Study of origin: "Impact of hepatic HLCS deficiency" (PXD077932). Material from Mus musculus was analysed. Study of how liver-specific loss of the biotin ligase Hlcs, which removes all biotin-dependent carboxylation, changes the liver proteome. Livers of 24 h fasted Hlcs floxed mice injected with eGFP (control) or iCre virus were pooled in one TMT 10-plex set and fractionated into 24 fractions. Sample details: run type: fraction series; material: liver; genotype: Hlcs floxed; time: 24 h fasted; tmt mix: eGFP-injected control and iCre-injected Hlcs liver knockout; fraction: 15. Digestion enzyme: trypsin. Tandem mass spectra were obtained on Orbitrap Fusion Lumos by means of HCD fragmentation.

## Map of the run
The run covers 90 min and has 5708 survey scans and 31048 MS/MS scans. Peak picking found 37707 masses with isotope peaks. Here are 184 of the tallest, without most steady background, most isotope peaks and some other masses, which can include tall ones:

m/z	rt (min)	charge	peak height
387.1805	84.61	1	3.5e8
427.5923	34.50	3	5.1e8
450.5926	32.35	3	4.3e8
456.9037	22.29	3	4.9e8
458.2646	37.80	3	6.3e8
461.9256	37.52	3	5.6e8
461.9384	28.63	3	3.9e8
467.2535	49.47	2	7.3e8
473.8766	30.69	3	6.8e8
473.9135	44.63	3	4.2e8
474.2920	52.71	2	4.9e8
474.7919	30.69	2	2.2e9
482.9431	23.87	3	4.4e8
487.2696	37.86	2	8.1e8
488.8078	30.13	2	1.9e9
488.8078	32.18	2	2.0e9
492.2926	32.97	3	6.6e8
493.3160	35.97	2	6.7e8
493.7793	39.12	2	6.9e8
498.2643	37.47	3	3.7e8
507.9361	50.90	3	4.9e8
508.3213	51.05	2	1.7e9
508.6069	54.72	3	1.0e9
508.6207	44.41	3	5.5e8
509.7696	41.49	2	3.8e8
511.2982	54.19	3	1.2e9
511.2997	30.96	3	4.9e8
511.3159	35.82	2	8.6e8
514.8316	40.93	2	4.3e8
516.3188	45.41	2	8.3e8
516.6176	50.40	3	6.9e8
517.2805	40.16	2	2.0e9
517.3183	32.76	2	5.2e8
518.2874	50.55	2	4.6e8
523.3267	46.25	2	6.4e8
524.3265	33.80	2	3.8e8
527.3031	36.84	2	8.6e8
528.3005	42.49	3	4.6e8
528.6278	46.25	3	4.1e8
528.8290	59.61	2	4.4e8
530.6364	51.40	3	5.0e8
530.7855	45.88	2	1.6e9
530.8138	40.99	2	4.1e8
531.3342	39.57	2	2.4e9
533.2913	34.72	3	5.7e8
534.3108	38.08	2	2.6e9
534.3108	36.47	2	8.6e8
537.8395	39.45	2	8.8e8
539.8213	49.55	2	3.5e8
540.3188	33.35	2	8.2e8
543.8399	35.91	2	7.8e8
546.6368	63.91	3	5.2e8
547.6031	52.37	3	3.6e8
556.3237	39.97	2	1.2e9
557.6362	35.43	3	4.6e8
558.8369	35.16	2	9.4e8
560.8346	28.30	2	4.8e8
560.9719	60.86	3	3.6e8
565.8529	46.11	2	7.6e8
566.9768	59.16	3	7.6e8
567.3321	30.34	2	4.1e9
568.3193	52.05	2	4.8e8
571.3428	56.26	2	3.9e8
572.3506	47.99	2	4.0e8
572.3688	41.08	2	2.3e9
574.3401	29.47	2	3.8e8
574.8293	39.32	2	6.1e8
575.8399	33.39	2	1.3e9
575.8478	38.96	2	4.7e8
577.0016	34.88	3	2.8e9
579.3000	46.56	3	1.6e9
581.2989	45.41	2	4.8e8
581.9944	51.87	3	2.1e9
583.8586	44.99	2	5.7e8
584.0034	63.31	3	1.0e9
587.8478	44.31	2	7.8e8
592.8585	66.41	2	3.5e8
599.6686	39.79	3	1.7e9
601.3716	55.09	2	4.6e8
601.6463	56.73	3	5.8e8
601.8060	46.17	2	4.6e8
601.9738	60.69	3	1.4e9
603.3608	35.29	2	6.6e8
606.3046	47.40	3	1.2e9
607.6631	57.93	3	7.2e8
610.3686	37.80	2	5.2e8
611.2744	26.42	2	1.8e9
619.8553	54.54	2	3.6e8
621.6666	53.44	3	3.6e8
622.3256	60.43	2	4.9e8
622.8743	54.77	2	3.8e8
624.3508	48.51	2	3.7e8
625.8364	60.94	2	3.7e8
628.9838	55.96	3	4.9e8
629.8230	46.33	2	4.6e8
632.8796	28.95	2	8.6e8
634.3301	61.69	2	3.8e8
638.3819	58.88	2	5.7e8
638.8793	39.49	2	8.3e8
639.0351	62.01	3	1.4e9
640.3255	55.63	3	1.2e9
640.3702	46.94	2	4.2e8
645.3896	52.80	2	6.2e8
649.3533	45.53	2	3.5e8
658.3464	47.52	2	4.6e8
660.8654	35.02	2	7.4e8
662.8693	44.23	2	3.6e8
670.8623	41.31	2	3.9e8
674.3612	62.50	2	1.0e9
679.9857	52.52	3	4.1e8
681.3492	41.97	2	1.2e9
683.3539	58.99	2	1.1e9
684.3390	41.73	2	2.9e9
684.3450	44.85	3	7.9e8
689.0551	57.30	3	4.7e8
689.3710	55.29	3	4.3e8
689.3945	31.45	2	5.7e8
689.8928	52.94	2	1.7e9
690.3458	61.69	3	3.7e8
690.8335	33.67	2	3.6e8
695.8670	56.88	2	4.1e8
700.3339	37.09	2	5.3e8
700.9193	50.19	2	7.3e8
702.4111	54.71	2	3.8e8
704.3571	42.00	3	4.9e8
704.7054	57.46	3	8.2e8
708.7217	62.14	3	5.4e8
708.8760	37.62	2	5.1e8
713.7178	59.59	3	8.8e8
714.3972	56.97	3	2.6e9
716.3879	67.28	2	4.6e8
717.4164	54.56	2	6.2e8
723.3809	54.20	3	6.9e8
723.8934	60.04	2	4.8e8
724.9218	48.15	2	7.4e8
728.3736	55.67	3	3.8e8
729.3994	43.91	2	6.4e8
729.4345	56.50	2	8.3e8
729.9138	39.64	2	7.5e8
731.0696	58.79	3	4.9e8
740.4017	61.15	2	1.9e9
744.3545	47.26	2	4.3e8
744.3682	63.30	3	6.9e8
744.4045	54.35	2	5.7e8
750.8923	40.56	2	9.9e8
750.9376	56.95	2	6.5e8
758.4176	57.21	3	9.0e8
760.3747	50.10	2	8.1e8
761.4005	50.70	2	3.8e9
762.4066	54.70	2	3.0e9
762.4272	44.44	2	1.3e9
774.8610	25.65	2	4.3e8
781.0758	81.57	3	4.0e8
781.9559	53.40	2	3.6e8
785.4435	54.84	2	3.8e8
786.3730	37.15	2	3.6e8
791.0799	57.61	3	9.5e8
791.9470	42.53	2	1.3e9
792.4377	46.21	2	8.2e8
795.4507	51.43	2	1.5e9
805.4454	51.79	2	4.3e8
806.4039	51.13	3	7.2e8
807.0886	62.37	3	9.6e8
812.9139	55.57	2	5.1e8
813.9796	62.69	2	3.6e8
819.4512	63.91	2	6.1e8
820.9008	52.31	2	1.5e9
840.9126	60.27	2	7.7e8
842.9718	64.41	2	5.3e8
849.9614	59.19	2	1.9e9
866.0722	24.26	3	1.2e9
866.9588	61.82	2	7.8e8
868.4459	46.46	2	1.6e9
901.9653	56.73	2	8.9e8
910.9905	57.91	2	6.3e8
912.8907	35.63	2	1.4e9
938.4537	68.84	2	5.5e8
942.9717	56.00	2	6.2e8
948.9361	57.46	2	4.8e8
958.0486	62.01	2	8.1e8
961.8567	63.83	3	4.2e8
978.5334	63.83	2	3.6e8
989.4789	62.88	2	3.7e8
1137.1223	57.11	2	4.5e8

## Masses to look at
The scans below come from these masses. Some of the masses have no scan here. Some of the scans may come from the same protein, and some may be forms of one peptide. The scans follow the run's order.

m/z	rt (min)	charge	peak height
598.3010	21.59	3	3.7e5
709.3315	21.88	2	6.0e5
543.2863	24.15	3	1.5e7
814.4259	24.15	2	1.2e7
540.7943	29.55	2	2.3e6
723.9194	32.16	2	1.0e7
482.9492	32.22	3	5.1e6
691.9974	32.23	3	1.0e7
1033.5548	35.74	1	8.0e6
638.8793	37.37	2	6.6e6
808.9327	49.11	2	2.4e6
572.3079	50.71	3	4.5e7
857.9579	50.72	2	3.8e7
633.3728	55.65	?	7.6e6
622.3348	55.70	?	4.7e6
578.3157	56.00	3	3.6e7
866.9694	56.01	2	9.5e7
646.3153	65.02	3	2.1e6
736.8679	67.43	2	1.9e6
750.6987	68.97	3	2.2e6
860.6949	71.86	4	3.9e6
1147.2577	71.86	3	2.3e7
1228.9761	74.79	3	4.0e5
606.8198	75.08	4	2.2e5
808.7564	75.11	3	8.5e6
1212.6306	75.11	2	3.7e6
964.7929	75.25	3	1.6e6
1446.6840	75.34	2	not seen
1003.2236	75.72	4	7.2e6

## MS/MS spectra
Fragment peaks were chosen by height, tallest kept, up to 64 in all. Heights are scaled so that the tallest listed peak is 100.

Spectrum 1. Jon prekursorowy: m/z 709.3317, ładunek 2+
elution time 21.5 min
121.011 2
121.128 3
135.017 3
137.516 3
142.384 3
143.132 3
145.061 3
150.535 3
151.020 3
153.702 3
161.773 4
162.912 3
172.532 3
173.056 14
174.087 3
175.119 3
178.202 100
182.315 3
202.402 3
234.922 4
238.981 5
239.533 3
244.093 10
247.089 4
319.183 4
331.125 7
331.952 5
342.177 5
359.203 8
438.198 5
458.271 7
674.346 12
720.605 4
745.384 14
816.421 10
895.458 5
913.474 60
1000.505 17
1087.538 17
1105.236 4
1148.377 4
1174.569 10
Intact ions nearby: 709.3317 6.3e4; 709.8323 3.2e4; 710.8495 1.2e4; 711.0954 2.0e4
Annotated peaks: 175.12 y1; 359.20 y3; 458.27 y4; 674.35 y6; 745.38 y7; 816.42 y8; 913.47 y9; 1000.51 y10; 1087.54 y11; 1174.57 y12; 173.06 b2; 244.09 b3; 331.13 b4; 342.18 y3-NH3; 895.46 y9-H2O; 145.06 a2
Best match: DGASSSPAASEVPSR
Estimated confidence: confident
Protein: Ubiquitin carboxyl-terminal hydrolase MINDY-2 (Mindy2, Q6PDI6)

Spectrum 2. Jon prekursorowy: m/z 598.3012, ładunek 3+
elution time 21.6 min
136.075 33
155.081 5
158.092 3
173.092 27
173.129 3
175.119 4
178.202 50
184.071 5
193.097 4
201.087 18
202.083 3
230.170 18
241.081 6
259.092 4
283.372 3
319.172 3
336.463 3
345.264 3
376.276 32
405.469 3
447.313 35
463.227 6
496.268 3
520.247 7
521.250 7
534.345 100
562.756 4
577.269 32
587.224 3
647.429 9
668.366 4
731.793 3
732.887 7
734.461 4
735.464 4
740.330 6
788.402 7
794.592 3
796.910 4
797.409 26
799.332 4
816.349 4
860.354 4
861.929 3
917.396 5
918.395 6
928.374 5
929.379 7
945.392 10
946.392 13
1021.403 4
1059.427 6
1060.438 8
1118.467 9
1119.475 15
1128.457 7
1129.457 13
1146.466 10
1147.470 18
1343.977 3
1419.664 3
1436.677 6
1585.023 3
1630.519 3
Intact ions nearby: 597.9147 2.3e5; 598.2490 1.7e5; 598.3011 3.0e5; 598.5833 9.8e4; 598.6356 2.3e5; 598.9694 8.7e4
Annotated peaks: 376.28 y1; 447.31 y2; 534.35 y3; 647.43 y4; 734.46 y5; 796.91 y12(2+); 201.09 b2; 816.35 b7; 945.39 b8; 1059.43 b9; 1146.47 b10; 1128.46 b10-H2O; 173.09 a2; 917.40 a8; 1118.47 a10; 184.07 int(NS-H2O); 202.08 int(NS); 241.08 int(EE-H2O); 259.09 int(EE); 230.17 tag ion
Best match: AEEENRSENSLSAK(+229.16)
Estimated confidence: confident
Protein: GRB10-interacting GYF protein 2 (Gigyf2, Q6Y7W8)

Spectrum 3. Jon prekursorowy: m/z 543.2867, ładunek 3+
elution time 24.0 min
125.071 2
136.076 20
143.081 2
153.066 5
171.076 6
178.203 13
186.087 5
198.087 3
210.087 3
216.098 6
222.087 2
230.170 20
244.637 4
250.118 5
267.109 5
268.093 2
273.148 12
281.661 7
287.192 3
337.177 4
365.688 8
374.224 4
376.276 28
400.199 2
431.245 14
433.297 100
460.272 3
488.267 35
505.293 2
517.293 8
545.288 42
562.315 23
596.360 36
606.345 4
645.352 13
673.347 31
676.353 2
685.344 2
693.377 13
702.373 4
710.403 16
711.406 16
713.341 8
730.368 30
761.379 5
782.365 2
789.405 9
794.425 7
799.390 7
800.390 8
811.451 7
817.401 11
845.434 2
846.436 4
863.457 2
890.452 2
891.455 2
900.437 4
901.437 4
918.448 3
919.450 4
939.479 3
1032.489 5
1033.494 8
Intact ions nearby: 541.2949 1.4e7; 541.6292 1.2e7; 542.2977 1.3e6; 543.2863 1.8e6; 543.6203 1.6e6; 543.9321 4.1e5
Annotated peaks: 376.28 y1; 433.30 y2; 596.36 y3; 710.40 y4; 811.45 y5; 287.19 b1; 374.22 b2; 431.25 b3; 488.27 b4; 545.29 b5; 673.35 b6; 730.37 b7; 817.40 b8; 918.45 b9; 1032.49 b10; 693.38 y4-NH3; 794.43 y5-NH3; 713.34 b7-NH3; 799.39 b8-H2O; 900.44 b9-H2O; 460.27 a4; 517.29 a5; 645.35 a6; 702.37 a7; 789.41 a8; 890.45 a9; 186.09 int(GQ); 198.09 int(TN-H2O); 216.10 int(TN); 136.08 imm Y; 230.17 tag ion; 891.46 a9 iso1; 901.44 b9-H2O iso1
Best match: (+229.16)-GSGGGQGSTNYGK(+229.16)
Estimated confidence: confident
Protein: Heterogeneous nuclear ribonucleoprotein A/B (Hnrnpab, Q99020)

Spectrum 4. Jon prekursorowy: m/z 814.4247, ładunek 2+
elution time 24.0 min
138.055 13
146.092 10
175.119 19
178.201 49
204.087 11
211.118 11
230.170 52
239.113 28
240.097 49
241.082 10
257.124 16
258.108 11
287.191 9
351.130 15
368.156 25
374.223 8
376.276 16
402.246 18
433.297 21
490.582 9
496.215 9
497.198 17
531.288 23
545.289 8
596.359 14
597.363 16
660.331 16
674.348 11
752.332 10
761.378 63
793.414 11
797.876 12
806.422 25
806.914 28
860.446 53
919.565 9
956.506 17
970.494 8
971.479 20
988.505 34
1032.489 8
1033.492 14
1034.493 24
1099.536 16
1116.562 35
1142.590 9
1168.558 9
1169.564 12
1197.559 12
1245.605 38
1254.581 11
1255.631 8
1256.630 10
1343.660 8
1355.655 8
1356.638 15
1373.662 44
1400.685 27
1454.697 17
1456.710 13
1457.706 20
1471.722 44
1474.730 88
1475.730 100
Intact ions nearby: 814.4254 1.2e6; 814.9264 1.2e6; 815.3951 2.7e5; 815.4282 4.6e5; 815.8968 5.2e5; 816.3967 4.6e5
The same neutral mass as scan 3, at another charge and at about the same time. Shared peaks include scan 3's b1, b2, b5, b10, y1, y2 and y3.
Annotated peaks: 376.28 y1; 433.30 y2; 596.36 y3; 287.19 b1; 374.22 b2; 545.29 b5; 1032.49 b10; 230.17 tag ion
Best match: (+229.16)-GSGGGQGSTNYGK(+229.16)
Estimated confidence: probable
Protein: Heterogeneous nuclear ribonucleoprotein A/B (Hnrnpab, Q99020)

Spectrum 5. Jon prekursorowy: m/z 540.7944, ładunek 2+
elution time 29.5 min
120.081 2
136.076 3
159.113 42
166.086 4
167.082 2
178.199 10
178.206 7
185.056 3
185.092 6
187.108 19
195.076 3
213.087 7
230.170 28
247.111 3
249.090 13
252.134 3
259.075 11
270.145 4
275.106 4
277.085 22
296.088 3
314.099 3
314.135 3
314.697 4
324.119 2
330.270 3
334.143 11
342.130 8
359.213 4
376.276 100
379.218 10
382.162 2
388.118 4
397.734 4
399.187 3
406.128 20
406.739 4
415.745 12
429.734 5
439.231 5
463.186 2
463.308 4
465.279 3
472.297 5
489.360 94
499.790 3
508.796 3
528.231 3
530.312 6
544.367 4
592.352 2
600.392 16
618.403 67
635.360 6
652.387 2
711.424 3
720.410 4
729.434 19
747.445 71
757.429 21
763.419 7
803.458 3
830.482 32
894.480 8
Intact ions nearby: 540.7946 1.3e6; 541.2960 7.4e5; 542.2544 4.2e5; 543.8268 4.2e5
Annotated peaks: 376.28 y1; 489.36 y2; 618.40 y3; 747.45 y4; 894.48 y5; 187.11 b2; 334.14 b3; 463.19 b4; 600.39 y3-H2O; 729.43 y4-H2O; 830.48 y5-CH4SO; 439.23 y5-NH3(2+); 270.15 b3-CH4SO; 399.19 b4-CH4SO; 528.23 b5-CH4SO; 159.11 a2; 508.80 precursor-CH4SO(2+); 247.11 int(VM(+15.99)); 249.09 int(M(+15.99)E-CO); 259.08 int(M(+15.99)E-H2O); 277.09 int(M(+15.99)E); 388.12 int(M(+15.99)EE-H2O); 406.13 int(M(+15.99)EE); 230.17 tag ion
Best match: SVM(+15.99)EELK(+229.16)
Estimated confidence: confident
Protein: Protein mago nashi homolog 2 (Magohb, Q9CQL1) (or a close relative)

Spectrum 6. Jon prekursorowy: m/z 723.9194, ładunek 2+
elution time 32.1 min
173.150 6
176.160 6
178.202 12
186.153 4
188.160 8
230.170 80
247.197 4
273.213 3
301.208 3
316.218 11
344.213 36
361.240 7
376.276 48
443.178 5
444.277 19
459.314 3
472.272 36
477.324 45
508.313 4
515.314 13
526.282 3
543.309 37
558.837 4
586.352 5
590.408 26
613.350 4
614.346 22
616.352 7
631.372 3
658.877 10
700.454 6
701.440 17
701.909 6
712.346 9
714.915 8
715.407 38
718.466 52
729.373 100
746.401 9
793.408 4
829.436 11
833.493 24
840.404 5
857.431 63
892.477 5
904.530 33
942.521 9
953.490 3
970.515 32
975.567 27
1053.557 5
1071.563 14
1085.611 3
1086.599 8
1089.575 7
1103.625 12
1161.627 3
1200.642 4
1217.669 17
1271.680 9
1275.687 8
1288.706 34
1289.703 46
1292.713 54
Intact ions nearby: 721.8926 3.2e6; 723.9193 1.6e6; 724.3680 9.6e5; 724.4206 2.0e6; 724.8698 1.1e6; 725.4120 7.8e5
Annotated peaks: 376.28 y1; 477.32 y2; 590.41 y3; 718.47 y4; 833.49 y5; 904.53 y6; 975.57 y7; 1103.63 y8; 344.21 b1; 472.27 b2; 543.31 b3; 614.35 b4; 729.37 b5; 857.43 b6; 970.52 b7; 1071.56 b8; 459.31 y2-H2O; 700.45 y4-H2O; 701.44 y4-NH3; 1085.61 y8-H2O; 1086.60 y8-NH3; 526.28 b3-NH3; 712.35 b5-NH3; 840.40 b6-NH3; 953.49 b7-NH3; 1053.56 b8-H2O; 316.22 a1; 444.28 a2; 515.31 a3; 586.35 a4; 829.44 a6; 942.52 a7; 714.92 precursor-H2O(2+); 715.41 precursor-NH3(2+); 230.17 tag ion
Best match: (+229.16)-NQAADQITK(+229.16)
Estimated confidence: confident
Protein: Succinate--CoA ligase [GDP-forming] subunit beta, mitochondrial (Suclg2, Q9Z2I8)

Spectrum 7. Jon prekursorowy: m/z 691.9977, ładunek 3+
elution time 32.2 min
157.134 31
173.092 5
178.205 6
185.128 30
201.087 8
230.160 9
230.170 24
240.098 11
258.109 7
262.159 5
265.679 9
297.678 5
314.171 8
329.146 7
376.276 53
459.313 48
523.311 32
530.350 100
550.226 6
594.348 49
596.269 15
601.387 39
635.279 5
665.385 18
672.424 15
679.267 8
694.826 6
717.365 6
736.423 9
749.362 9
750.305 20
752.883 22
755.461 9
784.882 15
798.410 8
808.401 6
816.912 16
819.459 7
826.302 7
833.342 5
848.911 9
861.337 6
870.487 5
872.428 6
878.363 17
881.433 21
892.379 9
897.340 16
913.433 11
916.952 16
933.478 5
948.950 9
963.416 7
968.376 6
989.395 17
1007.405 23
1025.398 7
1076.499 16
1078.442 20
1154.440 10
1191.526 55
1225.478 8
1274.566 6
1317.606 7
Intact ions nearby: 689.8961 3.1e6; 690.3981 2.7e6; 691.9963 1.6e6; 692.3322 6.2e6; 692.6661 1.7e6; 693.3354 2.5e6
Annotated peaks: 376.28 y1; 523.31 y2; 262.16 y2(2+); 594.35 y3; 297.68 y3(2+); 185.13 b2; 314.17 b3; 798.41 b7; 1076.50 b9; 1191.53 b10; 596.27 b10(2+); 459.31 y2-CH4SO; 230.16 y2-CH4SO(2+); 530.35 y3-CH4SO; 265.68 y3-CH4SO(2+); 819.46 y6-CH4SO; 157.13 a2; 329.15 int(AEQ); 550.23 int(RYDD); 230.17 tag ion
Best match: LAEQAERYDDMASAM(+15.99)K(+229.16)
Estimated confidence: probable
Runners-up: LAEQAERYDDM(+15.99)ASAMK(+229.16) (unlikely)
Localization is not certain.
Protein: 14-3-3 protein eta (Ywhah, P68510)

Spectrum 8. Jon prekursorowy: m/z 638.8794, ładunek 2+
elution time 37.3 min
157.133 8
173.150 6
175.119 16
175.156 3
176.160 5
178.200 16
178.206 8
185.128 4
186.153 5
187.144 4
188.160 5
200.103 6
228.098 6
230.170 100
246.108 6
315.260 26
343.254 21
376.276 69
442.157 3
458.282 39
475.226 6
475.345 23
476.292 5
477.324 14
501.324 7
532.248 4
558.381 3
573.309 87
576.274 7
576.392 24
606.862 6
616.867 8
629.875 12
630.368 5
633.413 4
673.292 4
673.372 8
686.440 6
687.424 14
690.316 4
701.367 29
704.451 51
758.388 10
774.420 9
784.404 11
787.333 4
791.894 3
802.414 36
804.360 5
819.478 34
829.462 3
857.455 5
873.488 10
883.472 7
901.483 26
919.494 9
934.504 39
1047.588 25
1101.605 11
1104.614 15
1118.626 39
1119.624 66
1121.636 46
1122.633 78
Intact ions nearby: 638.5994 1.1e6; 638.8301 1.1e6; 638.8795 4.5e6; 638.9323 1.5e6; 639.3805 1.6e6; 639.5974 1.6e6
Annotated peaks: 376.28 y1; 475.35 y2; 576.39 y3; 704.45 y4; 819.48 y5; 934.50 y6; 343.25 b1; 458.28 b2; 573.31 b3; 701.37 b4; 802.41 b5; 901.48 b6; 558.38 y3-H2O; 686.44 y4-H2O; 687.42 y4-NH3; 784.40 b5-H2O; 883.47 b6-H2O; 315.26 a1; 673.37 a4; 774.42 a5; 873.49 a6; 629.88 precursor-H2O(2+); 630.37 precursor-NH3(2+); 230.17 tag ion
Best match: (+229.16)-IDDQTVK(+229.16)
Estimated confidence: confident
Protein: Ubiquitin carboxyl-terminal hydrolase 10 (Usp10, P52479)

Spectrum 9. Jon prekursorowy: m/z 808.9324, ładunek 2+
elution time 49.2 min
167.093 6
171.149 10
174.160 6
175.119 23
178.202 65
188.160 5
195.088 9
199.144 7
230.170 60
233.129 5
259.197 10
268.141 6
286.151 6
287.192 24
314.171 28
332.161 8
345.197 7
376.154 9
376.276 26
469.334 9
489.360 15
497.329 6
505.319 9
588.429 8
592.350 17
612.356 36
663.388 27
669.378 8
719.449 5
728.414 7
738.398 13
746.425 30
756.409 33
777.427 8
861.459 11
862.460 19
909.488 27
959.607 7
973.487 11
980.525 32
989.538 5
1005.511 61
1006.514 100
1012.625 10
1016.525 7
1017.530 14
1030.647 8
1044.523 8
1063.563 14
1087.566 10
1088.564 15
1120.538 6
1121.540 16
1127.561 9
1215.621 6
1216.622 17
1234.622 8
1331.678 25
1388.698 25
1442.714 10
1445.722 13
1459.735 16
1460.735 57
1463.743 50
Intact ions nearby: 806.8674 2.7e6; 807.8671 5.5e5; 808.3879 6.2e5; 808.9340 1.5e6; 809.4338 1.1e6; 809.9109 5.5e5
Annotated peaks: 175.12 y1; 861.46 y7; 1005.51 y9; 1120.54 y10; 287.19 b1; 497.33 b3; 612.36 b4; 669.38 b5; 756.41 b6; 1016.53 b8; 1087.57 b9; 1215.62 b10; 286.15 y2-NH3; 738.40 b6-H2O; 259.20 a1; 469.33 a3; 728.41 a6; 332.16 int(PYA); 230.17 tag ion
Best match: (+229.16)-GPLDGSPYAQVQR
Estimated confidence: confident
Protein: Tensin-2 (Tns2, Q8CGB6)

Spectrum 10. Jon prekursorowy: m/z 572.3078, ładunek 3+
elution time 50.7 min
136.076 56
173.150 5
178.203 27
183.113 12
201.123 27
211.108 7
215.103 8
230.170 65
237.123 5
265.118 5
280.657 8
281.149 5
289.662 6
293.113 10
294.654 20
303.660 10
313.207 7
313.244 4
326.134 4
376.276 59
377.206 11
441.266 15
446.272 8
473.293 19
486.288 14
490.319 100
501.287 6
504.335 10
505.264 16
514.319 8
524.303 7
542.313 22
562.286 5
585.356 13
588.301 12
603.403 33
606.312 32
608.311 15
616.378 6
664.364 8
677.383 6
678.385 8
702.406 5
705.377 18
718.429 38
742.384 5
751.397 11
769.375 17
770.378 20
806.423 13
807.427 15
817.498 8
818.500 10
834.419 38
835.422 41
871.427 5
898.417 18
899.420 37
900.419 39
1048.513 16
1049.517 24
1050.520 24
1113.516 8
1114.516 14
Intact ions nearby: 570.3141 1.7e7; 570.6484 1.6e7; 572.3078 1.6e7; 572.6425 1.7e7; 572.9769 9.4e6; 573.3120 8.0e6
Annotated peaks: 376.28 y1; 490.32 y2; 603.40 y3; 718.43 y4; 817.50 y5; 377.21 b1; 505.26 b2; 606.31 b3; 769.38 b4; 898.42 b5; 473.29 y2-NH3; 441.27 b2-CH4SO; 542.31 b3-CH4SO; 588.30 b3-H2O; 705.38 b4-CH4SO; 834.42 b5-CH4SO; 1048.51 b7-CH4SO; 136.08 imm Y; 230.17 tag ion
Best match: (+229.16)-M(+15.99)QTYEVDLNK(+229.16)
Estimated confidence: confident
Protein: Succinate dehydrogenase [ubiquinone] iron-sulfur subunit, mitochondrial (Sdhb, Q9CQA3)

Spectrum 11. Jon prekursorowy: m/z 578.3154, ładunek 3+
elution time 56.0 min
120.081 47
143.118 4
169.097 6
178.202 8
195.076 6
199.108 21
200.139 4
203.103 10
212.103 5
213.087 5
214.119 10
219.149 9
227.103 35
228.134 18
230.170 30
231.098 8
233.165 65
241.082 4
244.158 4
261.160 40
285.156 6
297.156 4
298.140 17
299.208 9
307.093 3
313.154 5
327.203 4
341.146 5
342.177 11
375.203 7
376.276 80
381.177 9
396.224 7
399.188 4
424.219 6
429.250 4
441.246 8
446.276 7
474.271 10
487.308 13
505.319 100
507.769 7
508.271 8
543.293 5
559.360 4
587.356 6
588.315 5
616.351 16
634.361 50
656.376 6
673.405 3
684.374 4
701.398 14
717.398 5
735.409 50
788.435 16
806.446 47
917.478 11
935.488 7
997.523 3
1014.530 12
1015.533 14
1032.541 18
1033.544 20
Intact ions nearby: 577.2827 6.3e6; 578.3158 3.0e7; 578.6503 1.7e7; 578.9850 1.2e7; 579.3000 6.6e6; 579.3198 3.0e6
Annotated peaks: 376.28 y1; 505.32 y2; 634.36 y3; 735.41 y4; 806.45 y5; 935.49 y6; 1032.54 y7; 261.16 b2; 474.27 b5; 587.36 b6; 701.40 b7; 487.31 y2-H2O; 244.16 y2-H2O(2+); 616.35 y3-H2O; 717.40 y4-H2O; 788.44 y5-H2O; 917.48 y6-H2O; 1014.53 y7-H2O; 507.77 y7-H2O(2+); 684.37 b7-NH3; 233.17 a2; 446.28 a5; 559.36 a6; 673.41 a7; 199.11 int(PE-CO); 200.14 int(LN-CO); 203.10 int(TE-CO); 212.10 int(NP); 213.09 int(TE-H2O); 214.12 int(VGG); 227.10 int(PE); 228.13 int(LN); 231.10 int(TE); 285.16 int(GLN); 298.14 int(PEA); 327.20 int(VGGL); 341.15 int(NPE); 342.18 int(GGLN); 399.19 int(PEAT); 120.08 imm F; 230.17 tag ion; 508.27 y7-H2O(2+) iso1; 1015.53 y7-H2O iso1; 1033.54 y7 iso1
Best match: IFVGGLNPEATEEK(+229.16)
Estimated confidence: confident
Protein: Heterogeneous nuclear ribonucleoprotein A/B (Hnrnpab, Q99020)

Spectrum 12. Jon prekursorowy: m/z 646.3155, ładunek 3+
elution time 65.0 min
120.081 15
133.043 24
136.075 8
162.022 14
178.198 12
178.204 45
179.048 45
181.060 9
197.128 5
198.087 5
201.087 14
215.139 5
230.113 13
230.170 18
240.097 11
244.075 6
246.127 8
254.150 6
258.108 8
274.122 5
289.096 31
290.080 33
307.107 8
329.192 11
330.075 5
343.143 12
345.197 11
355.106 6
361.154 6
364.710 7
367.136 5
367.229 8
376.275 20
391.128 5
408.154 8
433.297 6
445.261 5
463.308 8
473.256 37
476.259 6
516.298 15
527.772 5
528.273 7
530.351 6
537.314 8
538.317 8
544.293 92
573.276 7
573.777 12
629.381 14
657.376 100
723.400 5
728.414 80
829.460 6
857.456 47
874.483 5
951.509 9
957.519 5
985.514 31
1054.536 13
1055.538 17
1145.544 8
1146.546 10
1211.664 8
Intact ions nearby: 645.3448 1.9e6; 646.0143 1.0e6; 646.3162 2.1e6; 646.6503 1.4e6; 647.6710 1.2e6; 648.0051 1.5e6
Annotated peaks: 179.05 y1; 307.11 y2; 408.15 y3; 345.20 b1; 473.26 b2; 544.29 b3; 657.38 b4; 728.41 b5; 857.46 b6; 985.51 b7; 1145.54 b8; 289.10 y2-H2O; 290.08 y2-NH3; 391.13 y3-NH3; 445.26 a2; 516.30 a3; 629.38 a4; 829.46 a6; 957.52 a7; 197.13 int(LT-H2O); 201.09 int(AE); 215.14 int(LT); 230.11 int(TQ); 240.10 int(EQ-H2O); 246.13 int(C(+57.02)L-CO); 258.11 int(EQ); 274.12 int(C(+57.02)L); 343.14 int(C(+57.02)LS-H2O); 361.15 int(C(+57.02)LS); 133.04 imm C(cam); 230.17 tag ion; 1146.55 b8 iso1
Best match: (+229.16)-DQALAEQC(+57.02)LSALTQC(+57.02)
Estimated confidence: confident
Protein: Methylmalonyl-CoA mutase, mitochondrial (Mmut, P16332)

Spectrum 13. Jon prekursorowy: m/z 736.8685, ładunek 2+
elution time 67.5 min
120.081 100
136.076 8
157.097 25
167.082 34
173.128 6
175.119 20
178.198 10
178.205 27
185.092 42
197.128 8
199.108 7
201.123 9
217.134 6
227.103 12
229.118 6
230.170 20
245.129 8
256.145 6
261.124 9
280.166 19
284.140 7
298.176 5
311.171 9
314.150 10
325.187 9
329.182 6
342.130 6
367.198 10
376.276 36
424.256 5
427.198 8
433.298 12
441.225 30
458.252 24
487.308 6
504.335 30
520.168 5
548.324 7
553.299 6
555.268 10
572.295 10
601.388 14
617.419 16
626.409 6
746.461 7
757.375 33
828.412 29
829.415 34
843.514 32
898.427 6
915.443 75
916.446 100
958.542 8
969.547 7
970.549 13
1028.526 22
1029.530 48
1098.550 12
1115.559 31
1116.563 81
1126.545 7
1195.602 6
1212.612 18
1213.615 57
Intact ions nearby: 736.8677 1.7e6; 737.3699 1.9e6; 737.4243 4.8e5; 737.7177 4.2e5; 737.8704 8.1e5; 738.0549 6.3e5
Annotated peaks: 175.12 y1; 458.25 y3; 572.30 y4; 757.38 y6; 828.41 y7; 915.44 y8; 1028.53 y9; 1115.56 y10; 1212.61 y11; 261.12 b2; 441.23 y3-NH3; 555.27 y4-NH3; 427.20 b4-H2O; 280.17 int(PSL-H2O); 298.18 int(PSL); 329.18 int(LSAG); 120.08 imm F
Best match: (+42.01)-AFPSLSAGQNPWR
Estimated confidence: confident
Protein: Kynurenine formamidase (Afmid, Q8K4H1)

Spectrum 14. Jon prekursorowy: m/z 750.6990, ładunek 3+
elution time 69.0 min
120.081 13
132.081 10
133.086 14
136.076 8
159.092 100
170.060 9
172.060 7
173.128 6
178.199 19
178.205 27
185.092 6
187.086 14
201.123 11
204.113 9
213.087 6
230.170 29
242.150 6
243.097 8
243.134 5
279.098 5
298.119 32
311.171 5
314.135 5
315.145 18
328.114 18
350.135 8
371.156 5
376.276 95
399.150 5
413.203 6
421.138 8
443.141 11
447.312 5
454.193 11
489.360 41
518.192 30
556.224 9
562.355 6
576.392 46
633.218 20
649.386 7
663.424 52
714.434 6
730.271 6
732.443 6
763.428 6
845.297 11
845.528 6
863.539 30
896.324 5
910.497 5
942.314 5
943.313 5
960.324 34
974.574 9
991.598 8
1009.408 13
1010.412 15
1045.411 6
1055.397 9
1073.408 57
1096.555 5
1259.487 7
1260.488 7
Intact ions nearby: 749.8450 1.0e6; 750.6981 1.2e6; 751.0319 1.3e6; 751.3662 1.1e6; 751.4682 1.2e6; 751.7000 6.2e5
Annotated peaks: 376.28 y1; 489.36 y2; 576.39 y3; 663.42 y4; 863.54 y6; 991.60 y7; 213.09 b2; 314.14 b3; 371.16 b4; 518.19 b5; 633.22 b6; 730.27 b7; 845.30 b8; 960.32 b9; 1073.41 b10; 1259.49 b11; 732.44 y5-H2O; 845.53 y6-H2O; 974.57 y7-NH3; 454.19 b5-CH4SO; 896.32 b9-CH4SO; 942.31 b9-H2O; 1009.41 b10-CH4SO; 1055.40 b10-H2O; 185.09 a2; 1045.41 a10; 173.13 int(LS-CO); 201.12 int(LS); 242.15 int(QL); 315.15 int(WQ); 328.11 int(DPD); 421.14 int(TGM(+15.99)D); 443.14 int(DPDD); 159.09 imm W; 230.17 tag ion; 943.31 b9-H2O iso1; 1010.41 b10-CH4SO iso1; 1260.49 b11 iso1
Best match: DPTGM(+15.99)DPDDIWQLSSSLK(+229.16)
Estimated confidence: confident
Protein: Signal peptidase complex subunit 2 (Spcs2, Q9CYN2)

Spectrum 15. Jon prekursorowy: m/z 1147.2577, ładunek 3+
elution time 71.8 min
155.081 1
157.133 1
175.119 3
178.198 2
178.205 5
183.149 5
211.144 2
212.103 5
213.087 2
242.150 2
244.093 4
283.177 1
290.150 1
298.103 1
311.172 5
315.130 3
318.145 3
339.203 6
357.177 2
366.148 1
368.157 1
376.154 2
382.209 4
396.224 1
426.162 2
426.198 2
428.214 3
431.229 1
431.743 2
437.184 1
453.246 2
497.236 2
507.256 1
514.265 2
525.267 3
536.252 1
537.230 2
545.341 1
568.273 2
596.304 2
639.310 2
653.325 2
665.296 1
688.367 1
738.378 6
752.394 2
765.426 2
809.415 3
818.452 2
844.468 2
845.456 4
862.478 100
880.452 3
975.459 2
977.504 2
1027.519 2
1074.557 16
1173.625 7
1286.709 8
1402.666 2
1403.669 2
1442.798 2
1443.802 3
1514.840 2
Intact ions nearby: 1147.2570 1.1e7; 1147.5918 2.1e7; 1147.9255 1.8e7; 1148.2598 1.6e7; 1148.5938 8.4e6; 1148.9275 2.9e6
Annotated peaks: 175.12 y1; 545.34 y5; 765.43 y7; 862.48 y8; 431.74 y8(2+); 977.50 y9; 1074.56 y10; 1173.63 y11; 1286.71 y12; 1442.80 y14; 428.21 b4; 525.27 b5; 639.31 b6; 738.38 b7; 809.42 b8; 880.45 b9; 1027.52 b10; 1402.67 b13; 844.47 y8-H2O; 845.46 y8-NH3; 507.26 b5-H2O; 157.13 a2; 155.08 int(PG); 183.15 int(PI-CO); 211.14 int(PI); 212.10 int(PN); 213.09 int(DP); 242.15 int(LQ); 244.09 int(QD); 290.15 int(AAF); 311.17 int(PNV); 315.13 int(QGE); 318.15 int(PGY); 339.20 int(PIQ); 357.18 int(LQD); 366.15 int(AFM(+15.99)); 376.15 int(M(+15.99)VE); 382.21 int(PNVA); 396.22 int(PIQG); 426.20 int(DPNV); 431.23 int(PGYL); 437.18 int(AAFM(+15.99)); 453.25 int(PNVAA); 596.30 int(PIQGEA); 1403.67 b13 iso1; 1443.80 y14 iso1
Best match: ALQDPNVAAFM(+15.99)VEPIQGEAGVIVPDPGYLTGVR
Estimated confidence: confident
Protein: Ornithine aminotransferase, mitochondrial (Oat, P29758)

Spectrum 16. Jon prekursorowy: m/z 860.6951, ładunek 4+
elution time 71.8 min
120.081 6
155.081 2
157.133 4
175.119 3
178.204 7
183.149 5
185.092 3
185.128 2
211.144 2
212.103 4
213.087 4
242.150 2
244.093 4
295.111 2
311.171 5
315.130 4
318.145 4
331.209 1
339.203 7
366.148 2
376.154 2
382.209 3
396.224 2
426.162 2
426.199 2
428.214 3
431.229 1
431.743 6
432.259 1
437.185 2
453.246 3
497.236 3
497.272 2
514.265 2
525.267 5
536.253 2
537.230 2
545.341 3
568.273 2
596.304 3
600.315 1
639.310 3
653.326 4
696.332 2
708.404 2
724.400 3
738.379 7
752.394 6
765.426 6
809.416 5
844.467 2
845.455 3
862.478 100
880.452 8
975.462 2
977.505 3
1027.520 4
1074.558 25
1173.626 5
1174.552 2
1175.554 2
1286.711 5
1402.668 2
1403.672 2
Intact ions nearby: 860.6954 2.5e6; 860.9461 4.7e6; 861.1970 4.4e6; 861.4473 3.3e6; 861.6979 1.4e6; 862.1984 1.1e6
The same neutral mass as scan 15, in a different charge state and at about the same time. Shared peaks include scan 15's y5, y7, y8, y8(2+), y9, y10, y11 and y12.
Annotated peaks: 175.12 y1; 331.21 y3; 432.26 y4; 545.34 y5; 708.40 y6; 765.43 y7; 862.48 y8; 431.74 y8(2+); 977.51 y9; 1074.56 y10; 1173.63 y11; 1286.71 y12; 185.13 b2; 428.21 b4; 525.27 b5; 639.31 b6; 738.38 b7; 809.42 b8; 880.45 b9; 1027.52 b10; 1174.55 b11; 1402.67 b13; 844.47 y8-H2O; 845.46 y8-NH3; 157.13 a2; 497.27 a5; 155.08 int(PG); 183.15 int(PI-CO); 185.09 int(DP-CO); 211.14 int(PI); 212.10 int(PN); 213.09 int(DP); 242.15 int(LQ); 244.09 int(QD); 295.11 int(FM(+15.99)); 311.17 int(PNV); 315.13 int(QGE); 318.15 int(PGY); 339.20 int(PIQ); 366.15 int(AFM(+15.99)); 376.15 int(M(+15.99)VE); 382.21 int(PNVA); 396.22 int(PIQG); 426.20 int(DPNV); 431.23 int(PGYL); 437.19 int(AAFM(+15.99)); 453.25 int(PNVAA); 596.30 int(PIQGEA); 600.32 int(PNVAAF); 120.08 imm F; 1175.55 b11 iso1; 1403.67 b13 iso1
Best match: ALQDPNVAAFM(+15.99)VEPIQGEAGVIVPDPGYLTGVR
Estimated confidence: confident
Protein: Ornithine aminotransferase, mitochondrial (Oat, P29758)

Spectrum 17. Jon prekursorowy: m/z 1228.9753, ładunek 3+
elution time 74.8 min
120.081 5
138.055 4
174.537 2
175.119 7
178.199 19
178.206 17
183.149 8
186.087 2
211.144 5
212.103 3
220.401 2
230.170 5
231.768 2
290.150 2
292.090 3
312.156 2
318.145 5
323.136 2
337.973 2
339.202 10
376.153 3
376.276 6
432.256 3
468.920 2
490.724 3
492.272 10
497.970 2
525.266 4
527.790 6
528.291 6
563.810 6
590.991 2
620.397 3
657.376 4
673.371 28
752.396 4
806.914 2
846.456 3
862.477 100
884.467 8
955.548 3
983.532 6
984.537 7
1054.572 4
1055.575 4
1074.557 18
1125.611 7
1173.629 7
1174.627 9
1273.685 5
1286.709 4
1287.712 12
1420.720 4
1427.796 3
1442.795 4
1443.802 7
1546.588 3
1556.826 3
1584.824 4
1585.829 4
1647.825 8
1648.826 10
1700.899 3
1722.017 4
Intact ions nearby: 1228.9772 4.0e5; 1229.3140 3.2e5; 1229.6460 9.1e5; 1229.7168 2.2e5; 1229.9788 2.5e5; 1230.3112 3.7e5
Annotated peaks: no assignments
Best match: none found

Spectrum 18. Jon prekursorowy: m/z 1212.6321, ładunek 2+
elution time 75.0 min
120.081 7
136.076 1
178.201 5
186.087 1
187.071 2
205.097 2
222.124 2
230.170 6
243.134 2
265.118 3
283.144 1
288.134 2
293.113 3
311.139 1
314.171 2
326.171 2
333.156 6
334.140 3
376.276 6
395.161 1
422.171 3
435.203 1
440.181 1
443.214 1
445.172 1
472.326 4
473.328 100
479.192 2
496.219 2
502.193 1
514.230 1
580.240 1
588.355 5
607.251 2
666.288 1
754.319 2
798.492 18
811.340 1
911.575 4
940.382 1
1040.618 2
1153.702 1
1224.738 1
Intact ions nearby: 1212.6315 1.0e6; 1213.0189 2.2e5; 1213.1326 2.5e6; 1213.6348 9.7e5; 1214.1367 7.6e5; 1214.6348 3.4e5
Annotated peaks: 376.28 y1; 473.33 y2; 588.36 y3; 798.49 y5; 911.58 y6; 1040.62 y7; 1153.70 y8; 1224.74 y9; 293.11 b2; 440.18 b3; 422.17 b3-H2O; 479.19 b4-H2O; 607.25 b5-H2O; 754.32 b6-H2O; 811.34 b7-H2O; 940.38 b8-H2O; 265.12 a2; 186.09 int(GQ); 187.07 int(GE); 205.10 int(FG); 243.13 int(EI); 283.14 int(YF-CO); 311.14 int(YF); 314.17 int(IEA); 326.17 int(PID); 333.16 int(FGQ); 334.14 int(FGE); 443.21 int(EIEA); 496.22 int(YFGQ); 120.08 imm F; 136.08 imm Y; 230.17 tag ion
Best match: EYFGQFGEIEAIELPIDPK(+229.16)
Estimated confidence: confident
Protein: Heterogeneous nuclear ribonucleoprotein A/B (Hnrnpab, Q99020)

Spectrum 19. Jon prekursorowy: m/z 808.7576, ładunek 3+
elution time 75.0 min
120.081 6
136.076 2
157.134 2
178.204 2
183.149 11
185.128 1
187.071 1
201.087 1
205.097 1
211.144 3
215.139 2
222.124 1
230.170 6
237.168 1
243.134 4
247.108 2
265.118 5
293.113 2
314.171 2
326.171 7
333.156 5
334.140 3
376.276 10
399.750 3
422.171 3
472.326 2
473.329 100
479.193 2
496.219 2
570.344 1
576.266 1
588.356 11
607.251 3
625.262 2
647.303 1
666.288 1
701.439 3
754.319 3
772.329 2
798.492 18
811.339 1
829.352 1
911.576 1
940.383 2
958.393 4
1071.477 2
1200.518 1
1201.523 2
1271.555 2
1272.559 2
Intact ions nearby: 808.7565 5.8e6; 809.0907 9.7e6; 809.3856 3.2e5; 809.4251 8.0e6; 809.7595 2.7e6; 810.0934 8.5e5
Same neutral mass as scan 18, in a different charge state and at about the same time. Recurring here: that scan's b2, y1, y2, y3, y5 and y6.
Annotated peaks: 376.28 y1; 473.33 y2; 237.17 y2(2+); 588.36 y3; 701.44 y4; 798.49 y5; 399.75 y5(2+); 911.58 y6; 293.11 b2; 625.26 b5; 772.33 b6; 829.35 b7; 958.39 b8; 1071.48 b9; 1200.52 b10; 1271.56 b11; 570.34 y3-H2O; 422.17 b3-H2O; 479.19 b4-H2O; 607.25 b5-H2O; 754.32 b6-H2O; 811.34 b7-H2O; 940.38 b8-H2O; 265.12 a2; 157.13 int(AI-CO); 183.15 int(LP-CO); 185.13 int(AI); 187.07 int(GE); 201.09 int(EA); 205.10 int(FG); 211.14 int(LP); 215.14 int(EI-CO); 243.13 int(EI); 314.17 int(IEA); 326.17 int(PID); 333.16 int(FGQ); 334.14 int(FGE); 496.22 int(YFGQ); 120.08 imm F; 136.08 imm Y; 230.17 tag ion; 1201.52 b10 iso1; 1272.56 b11 iso1
Best match: EYFGQFGEIEAIELPIDPK(+229.16)
Estimated confidence: confident
Protein: Heterogeneous nuclear ribonucleoprotein A/B (Hnrnpab, Q99020)

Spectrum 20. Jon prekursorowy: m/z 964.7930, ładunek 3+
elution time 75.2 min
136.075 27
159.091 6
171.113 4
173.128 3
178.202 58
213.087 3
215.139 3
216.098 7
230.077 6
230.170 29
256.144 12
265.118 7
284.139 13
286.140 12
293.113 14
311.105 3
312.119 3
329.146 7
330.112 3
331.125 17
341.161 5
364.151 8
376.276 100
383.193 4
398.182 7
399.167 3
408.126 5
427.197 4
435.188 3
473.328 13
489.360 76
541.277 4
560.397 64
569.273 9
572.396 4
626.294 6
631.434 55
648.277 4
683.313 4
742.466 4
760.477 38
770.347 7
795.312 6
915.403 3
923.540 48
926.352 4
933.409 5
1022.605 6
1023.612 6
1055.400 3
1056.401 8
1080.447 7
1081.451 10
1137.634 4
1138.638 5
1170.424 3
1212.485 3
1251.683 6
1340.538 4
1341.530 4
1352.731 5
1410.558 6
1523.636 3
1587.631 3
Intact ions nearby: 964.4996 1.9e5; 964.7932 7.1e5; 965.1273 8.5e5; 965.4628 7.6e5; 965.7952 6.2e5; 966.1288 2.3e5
Annotated peaks: 376.28 y1; 489.36 y2; 560.40 y3; 631.43 y4; 760.48 y5; 923.54 y6; 1022.61 y7; 1137.63 y8; 1251.68 y9; 1352.73 y10; 171.11 b2; 286.14 b3; 383.19 b4; 569.27 b5; 626.29 b6; 683.31 b7; 770.35 b8; 933.41 b9; 1080.45 b10; 1340.54 b12; 742.47 y5-H2O; 915.40 b9-H2O; 541.28 a5; 213.09 int(DP); 215.14 int(LT); 216.10 int(TN); 230.08 int(ND); 256.14 int(PW-CO); 265.12 int(YE-CO); 284.14 int(PW); 293.11 int(YE); 311.11 int(YM(+15.99)); 329.15 int(NDV); 331.13 int(TND); 341.16 int(PWG); 364.15 int(YEA); 398.18 int(PWGG); 399.17 int(DPW); 408.13 int(M(+15.99)ME); 435.19 int(YEAA); 648.28 int(PWGGSY); 136.08 imm Y; 159.09 imm W; 230.17 tag ion; 1023.61 y7 iso1; 1081.45 b10 iso1; 1138.64 y8 iso1; 1341.53 b12 iso1
Best match: VADPWGGSYM(+15.99)MESLTNDVYEAALK(+229.16)
Estimated confidence: probable
Runners-up: VADPWGGSYMM(+15.99)ESLTNDVYEAALK(+229.16) (unlikely)
Localization is not certain.
Protein: Methylmalonyl-CoA mutase, mitochondrial (Mmut, P16332)

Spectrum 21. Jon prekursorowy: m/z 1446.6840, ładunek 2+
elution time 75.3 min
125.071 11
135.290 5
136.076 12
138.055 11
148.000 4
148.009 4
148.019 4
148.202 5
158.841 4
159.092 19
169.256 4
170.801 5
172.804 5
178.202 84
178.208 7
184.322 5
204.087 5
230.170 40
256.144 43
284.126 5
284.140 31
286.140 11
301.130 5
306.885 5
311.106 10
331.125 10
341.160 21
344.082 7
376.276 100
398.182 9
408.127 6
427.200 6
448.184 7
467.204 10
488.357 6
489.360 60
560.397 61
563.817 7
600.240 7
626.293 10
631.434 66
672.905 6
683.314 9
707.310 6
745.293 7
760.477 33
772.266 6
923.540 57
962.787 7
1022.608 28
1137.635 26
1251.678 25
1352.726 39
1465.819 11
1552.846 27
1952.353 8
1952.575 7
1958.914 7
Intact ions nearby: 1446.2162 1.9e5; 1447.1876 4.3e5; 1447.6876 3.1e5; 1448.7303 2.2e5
The same neutral mass as scan 20, in a different charge state and at about the same time. A modification may sit on another residue here, which would move the fragments between the two sites. Shared peaks include scan 20's y3, y4, y5, y6, y7, y8, y9 and y10.
Annotated peaks: 376.28 y1; 489.36 y2; 560.40 y3; 631.43 y4; 760.48 y5; 923.54 y6; 1022.61 y7; 1137.64 y8; 1251.68 y9; 1352.73 y10; 1465.82 y11; 1552.85 y12; 286.14 b3; 626.29 b6; 683.31 b7; 256.14 int(PW-CO); 284.13 int(ADP); 284.14 int(PW); 301.13 int(WGG); 331.13 int(TND); 341.16 int(PWG); 398.18 int(PWGG); 408.13 int(MM(+15.99)E); 136.08 imm Y; 159.09 imm W; 230.17 tag ion
Best match: VADPWGGSYMM(+15.99)ESLTNDVYEAALK(+229.16)
Estimated confidence: possible
Runners-up: VADPWGGSYM(+15.99)MESLTNDVYEAALK(+229.16) (possible)
Localization is not certain.
Protein: Methylmalonyl-CoA mutase, mitochondrial (Mmut, P16332)

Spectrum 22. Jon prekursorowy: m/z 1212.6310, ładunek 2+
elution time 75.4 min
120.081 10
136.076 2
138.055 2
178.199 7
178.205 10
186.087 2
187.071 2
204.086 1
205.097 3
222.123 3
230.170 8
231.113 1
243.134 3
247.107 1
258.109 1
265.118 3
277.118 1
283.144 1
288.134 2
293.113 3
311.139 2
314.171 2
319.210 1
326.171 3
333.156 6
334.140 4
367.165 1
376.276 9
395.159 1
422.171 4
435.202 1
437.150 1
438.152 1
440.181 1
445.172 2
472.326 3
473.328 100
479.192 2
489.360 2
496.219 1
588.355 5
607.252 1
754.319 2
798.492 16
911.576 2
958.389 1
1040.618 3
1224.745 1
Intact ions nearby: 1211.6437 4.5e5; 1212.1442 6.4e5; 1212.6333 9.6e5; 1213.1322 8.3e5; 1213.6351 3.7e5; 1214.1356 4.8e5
The same precursor as scan 18 and at about the same time. Shared peaks include scan 18's b3, y1, y2, y3, y5, y6, y7 and y9.
Annotated peaks: 376.28 y1; 473.33 y2; 588.36 y3; 798.49 y5; 911.58 y6; 1040.62 y7; 1224.75 y9; 293.11 b2; 440.18 b3; 958.39 b8; 422.17 b3-H2O; 479.19 b4-H2O; 607.25 b5-H2O; 754.32 b6-H2O; 265.12 a2; 186.09 int(GQ); 187.07 int(GE); 205.10 int(FG); 243.13 int(EI); 283.14 int(YF-CO); 311.14 int(YF); 314.17 int(IEA); 326.17 int(PID); 333.16 int(FGQ); 334.14 int(FGE); 496.22 int(YFGQ); 120.08 imm F; 136.08 imm Y; 230.17 tag ion
Best match: EYFGQFGEIEAIELPIDPK(+229.16)
Estimated confidence: confident
Protein: Heterogeneous nuclear ribonucleoprotein A/B (Hnrnpab, Q99020)

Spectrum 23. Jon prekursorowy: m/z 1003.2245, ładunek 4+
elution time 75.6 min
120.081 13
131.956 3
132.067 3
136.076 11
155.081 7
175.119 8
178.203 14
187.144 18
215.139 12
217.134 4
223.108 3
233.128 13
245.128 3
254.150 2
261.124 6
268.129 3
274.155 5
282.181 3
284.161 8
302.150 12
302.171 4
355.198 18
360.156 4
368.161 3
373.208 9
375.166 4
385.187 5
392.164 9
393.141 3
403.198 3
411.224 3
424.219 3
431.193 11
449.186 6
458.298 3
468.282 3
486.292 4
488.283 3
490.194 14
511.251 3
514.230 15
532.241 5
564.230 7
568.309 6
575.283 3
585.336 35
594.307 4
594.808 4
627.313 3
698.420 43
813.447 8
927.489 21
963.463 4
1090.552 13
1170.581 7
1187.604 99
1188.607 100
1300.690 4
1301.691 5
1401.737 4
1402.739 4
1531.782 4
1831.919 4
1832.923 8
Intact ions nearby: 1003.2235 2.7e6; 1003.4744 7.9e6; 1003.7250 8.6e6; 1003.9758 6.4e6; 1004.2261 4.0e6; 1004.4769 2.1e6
Annotated peaks: 175.12 y1; 488.28 y4; 585.34 y5; 698.42 y6; 813.45 y7; 927.49 y8; 1090.55 y9; 1187.60 y10; 594.31 y10(2+); 1300.69 y11; 1401.74 y12; 1831.92 y16; 215.14 b2; 302.17 b3; 373.21 b4; 486.29 b5; 963.46 b10; 568.31 y5-NH3; 1170.58 y10-NH3; 284.16 b3-H2O; 355.20 b4-H2O; 468.28 b5-H2O; 187.14 a2; 458.30 a5; 155.08 int(GP); 217.13 int(PF-CO); 233.13 int(PY-CO); 245.13 int(PF); 261.12 int(PY); 282.18 int(LPA); 302.15 int(FGP); 375.17 int(PYN); 392.16 int(PFM(+15.99)); 393.14 int(YND); 411.22 int(PALE); 431.19 int(PGFE); 449.19 int(GPFM(+15.99)); 490.19 int(PYND); 532.24 int(PGFET); 564.23 int(PTSYD); 120.08 imm F; 136.08 imm Y; 594.81 y10(2+) iso1; 1188.61 y10 iso1; 1301.69 y11 iso1; 1402.74 y12 iso1; 1832.92 y16 iso1
Best match: TLSAISSSTDPTSYDGFGPFM(+15.99)PGFETIPYNDLPALER
Estimated confidence: likely
Protein: Ornithine aminotransferase, mitochondrial (Oat, P29758), if the peptide is right

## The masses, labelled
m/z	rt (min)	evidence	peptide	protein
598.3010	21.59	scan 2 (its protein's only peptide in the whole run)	AEEENRSENSLSAK(+229.16)	Gigyf2 (rests on one peptide)
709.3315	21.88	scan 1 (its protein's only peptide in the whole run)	DGASSSPAASEVPSR	Mindy2 (rests on one peptide)
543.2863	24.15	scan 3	(+229.16)-GSGGGQGSTNYGK(+229.16)	Hnrnpab
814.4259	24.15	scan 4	(+229.16)-GSGGGQGSTNYGK(+229.16)	Hnrnpab
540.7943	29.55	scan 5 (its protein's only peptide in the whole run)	SVM(+15.99)EELK(+229.16)	Magohb (or a close relative) (rests on one peptide)
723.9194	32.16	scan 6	(+229.16)-NQAADQITK(+229.16)	Suclg2
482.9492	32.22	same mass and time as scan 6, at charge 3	(+229.16)-NQAADQITK(+229.16)	Suclg2
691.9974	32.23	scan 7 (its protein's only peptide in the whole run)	LAEQAERYDDMASAM(+15.99)K(+229.16) (site uncertain)	Ywhah (rests on one peptide)
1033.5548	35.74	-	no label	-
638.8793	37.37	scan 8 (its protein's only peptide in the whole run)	(+229.16)-IDDQTVK(+229.16)	Usp10 (rests on one peptide)
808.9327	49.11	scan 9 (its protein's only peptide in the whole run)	(+229.16)-GPLDGSPYAQVQR	Tns2 (rests on one peptide)
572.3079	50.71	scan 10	(+229.16)-M(+15.99)QTYEVDLNK(+229.16)	Sdhb
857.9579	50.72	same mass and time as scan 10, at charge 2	(+229.16)-M(+15.99)QTYEVDLNK(+229.16)	Sdhb
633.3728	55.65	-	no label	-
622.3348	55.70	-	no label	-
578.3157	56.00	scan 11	IFVGGLNPEATEEK(+229.16)	Hnrnpab
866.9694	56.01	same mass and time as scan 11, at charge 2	IFVGGLNPEATEEK(+229.16)	Hnrnpab
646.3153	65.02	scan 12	(+229.16)-DQALAEQC(+57.02)LSALTQC(+57.02)	Mmut
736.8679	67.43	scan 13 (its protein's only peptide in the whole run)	(+42.01)-AFPSLSAGQNPWR	Afmid (rests on one peptide)
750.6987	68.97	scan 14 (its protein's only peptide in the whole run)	DPTGM(+15.99)DPDDIWQLSSSLK(+229.16)	Spcs2 (rests on one peptide)
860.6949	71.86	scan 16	ALQDPNVAAFM(+15.99)VEPIQGEAGVIVPDPGYLTGVR	Oat
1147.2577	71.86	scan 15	ALQDPNVAAFM(+15.99)VEPIQGEAGVIVPDPGYLTGVR	Oat
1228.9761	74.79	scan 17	no label	-
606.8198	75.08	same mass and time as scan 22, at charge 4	EYFGQFGEIEAIELPIDPK(+229.16)	Hnrnpab
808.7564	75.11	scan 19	EYFGQFGEIEAIELPIDPK(+229.16)	Hnrnpab
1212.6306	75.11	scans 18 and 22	EYFGQFGEIEAIELPIDPK(+229.16)	Hnrnpab
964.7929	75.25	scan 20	VADPWGGSYM(+15.99)MESLTNDVYEAALK(+229.16) (site uncertain)	Mmut
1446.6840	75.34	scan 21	VADPWGGSYMM(+15.99)ESLTNDVYEAALK(+229.16) (site uncertain)	Mmut
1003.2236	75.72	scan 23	TLSAISSSTDPTSYDGFGPFM(+15.99)PGFETIPYNDLPALER (uncertain)	Oat, if the peptide is right

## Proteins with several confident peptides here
- Scans 3, 4, 11, 18, 19 and 22: 3 peptides of Heterogeneous nuclear ribonucleoprotein A/B (Hnrnpab, Q99020). These scans cover residues 161-174, 177-195 and 259-271 of its 285 residues.
- Scans 12, 20 and 21: 2 peptides of Methylmalonyl-CoA mutase, mitochondrial (Mmut, P16332). These scans cover residues 419-442 and 524-538 of its 748 residues.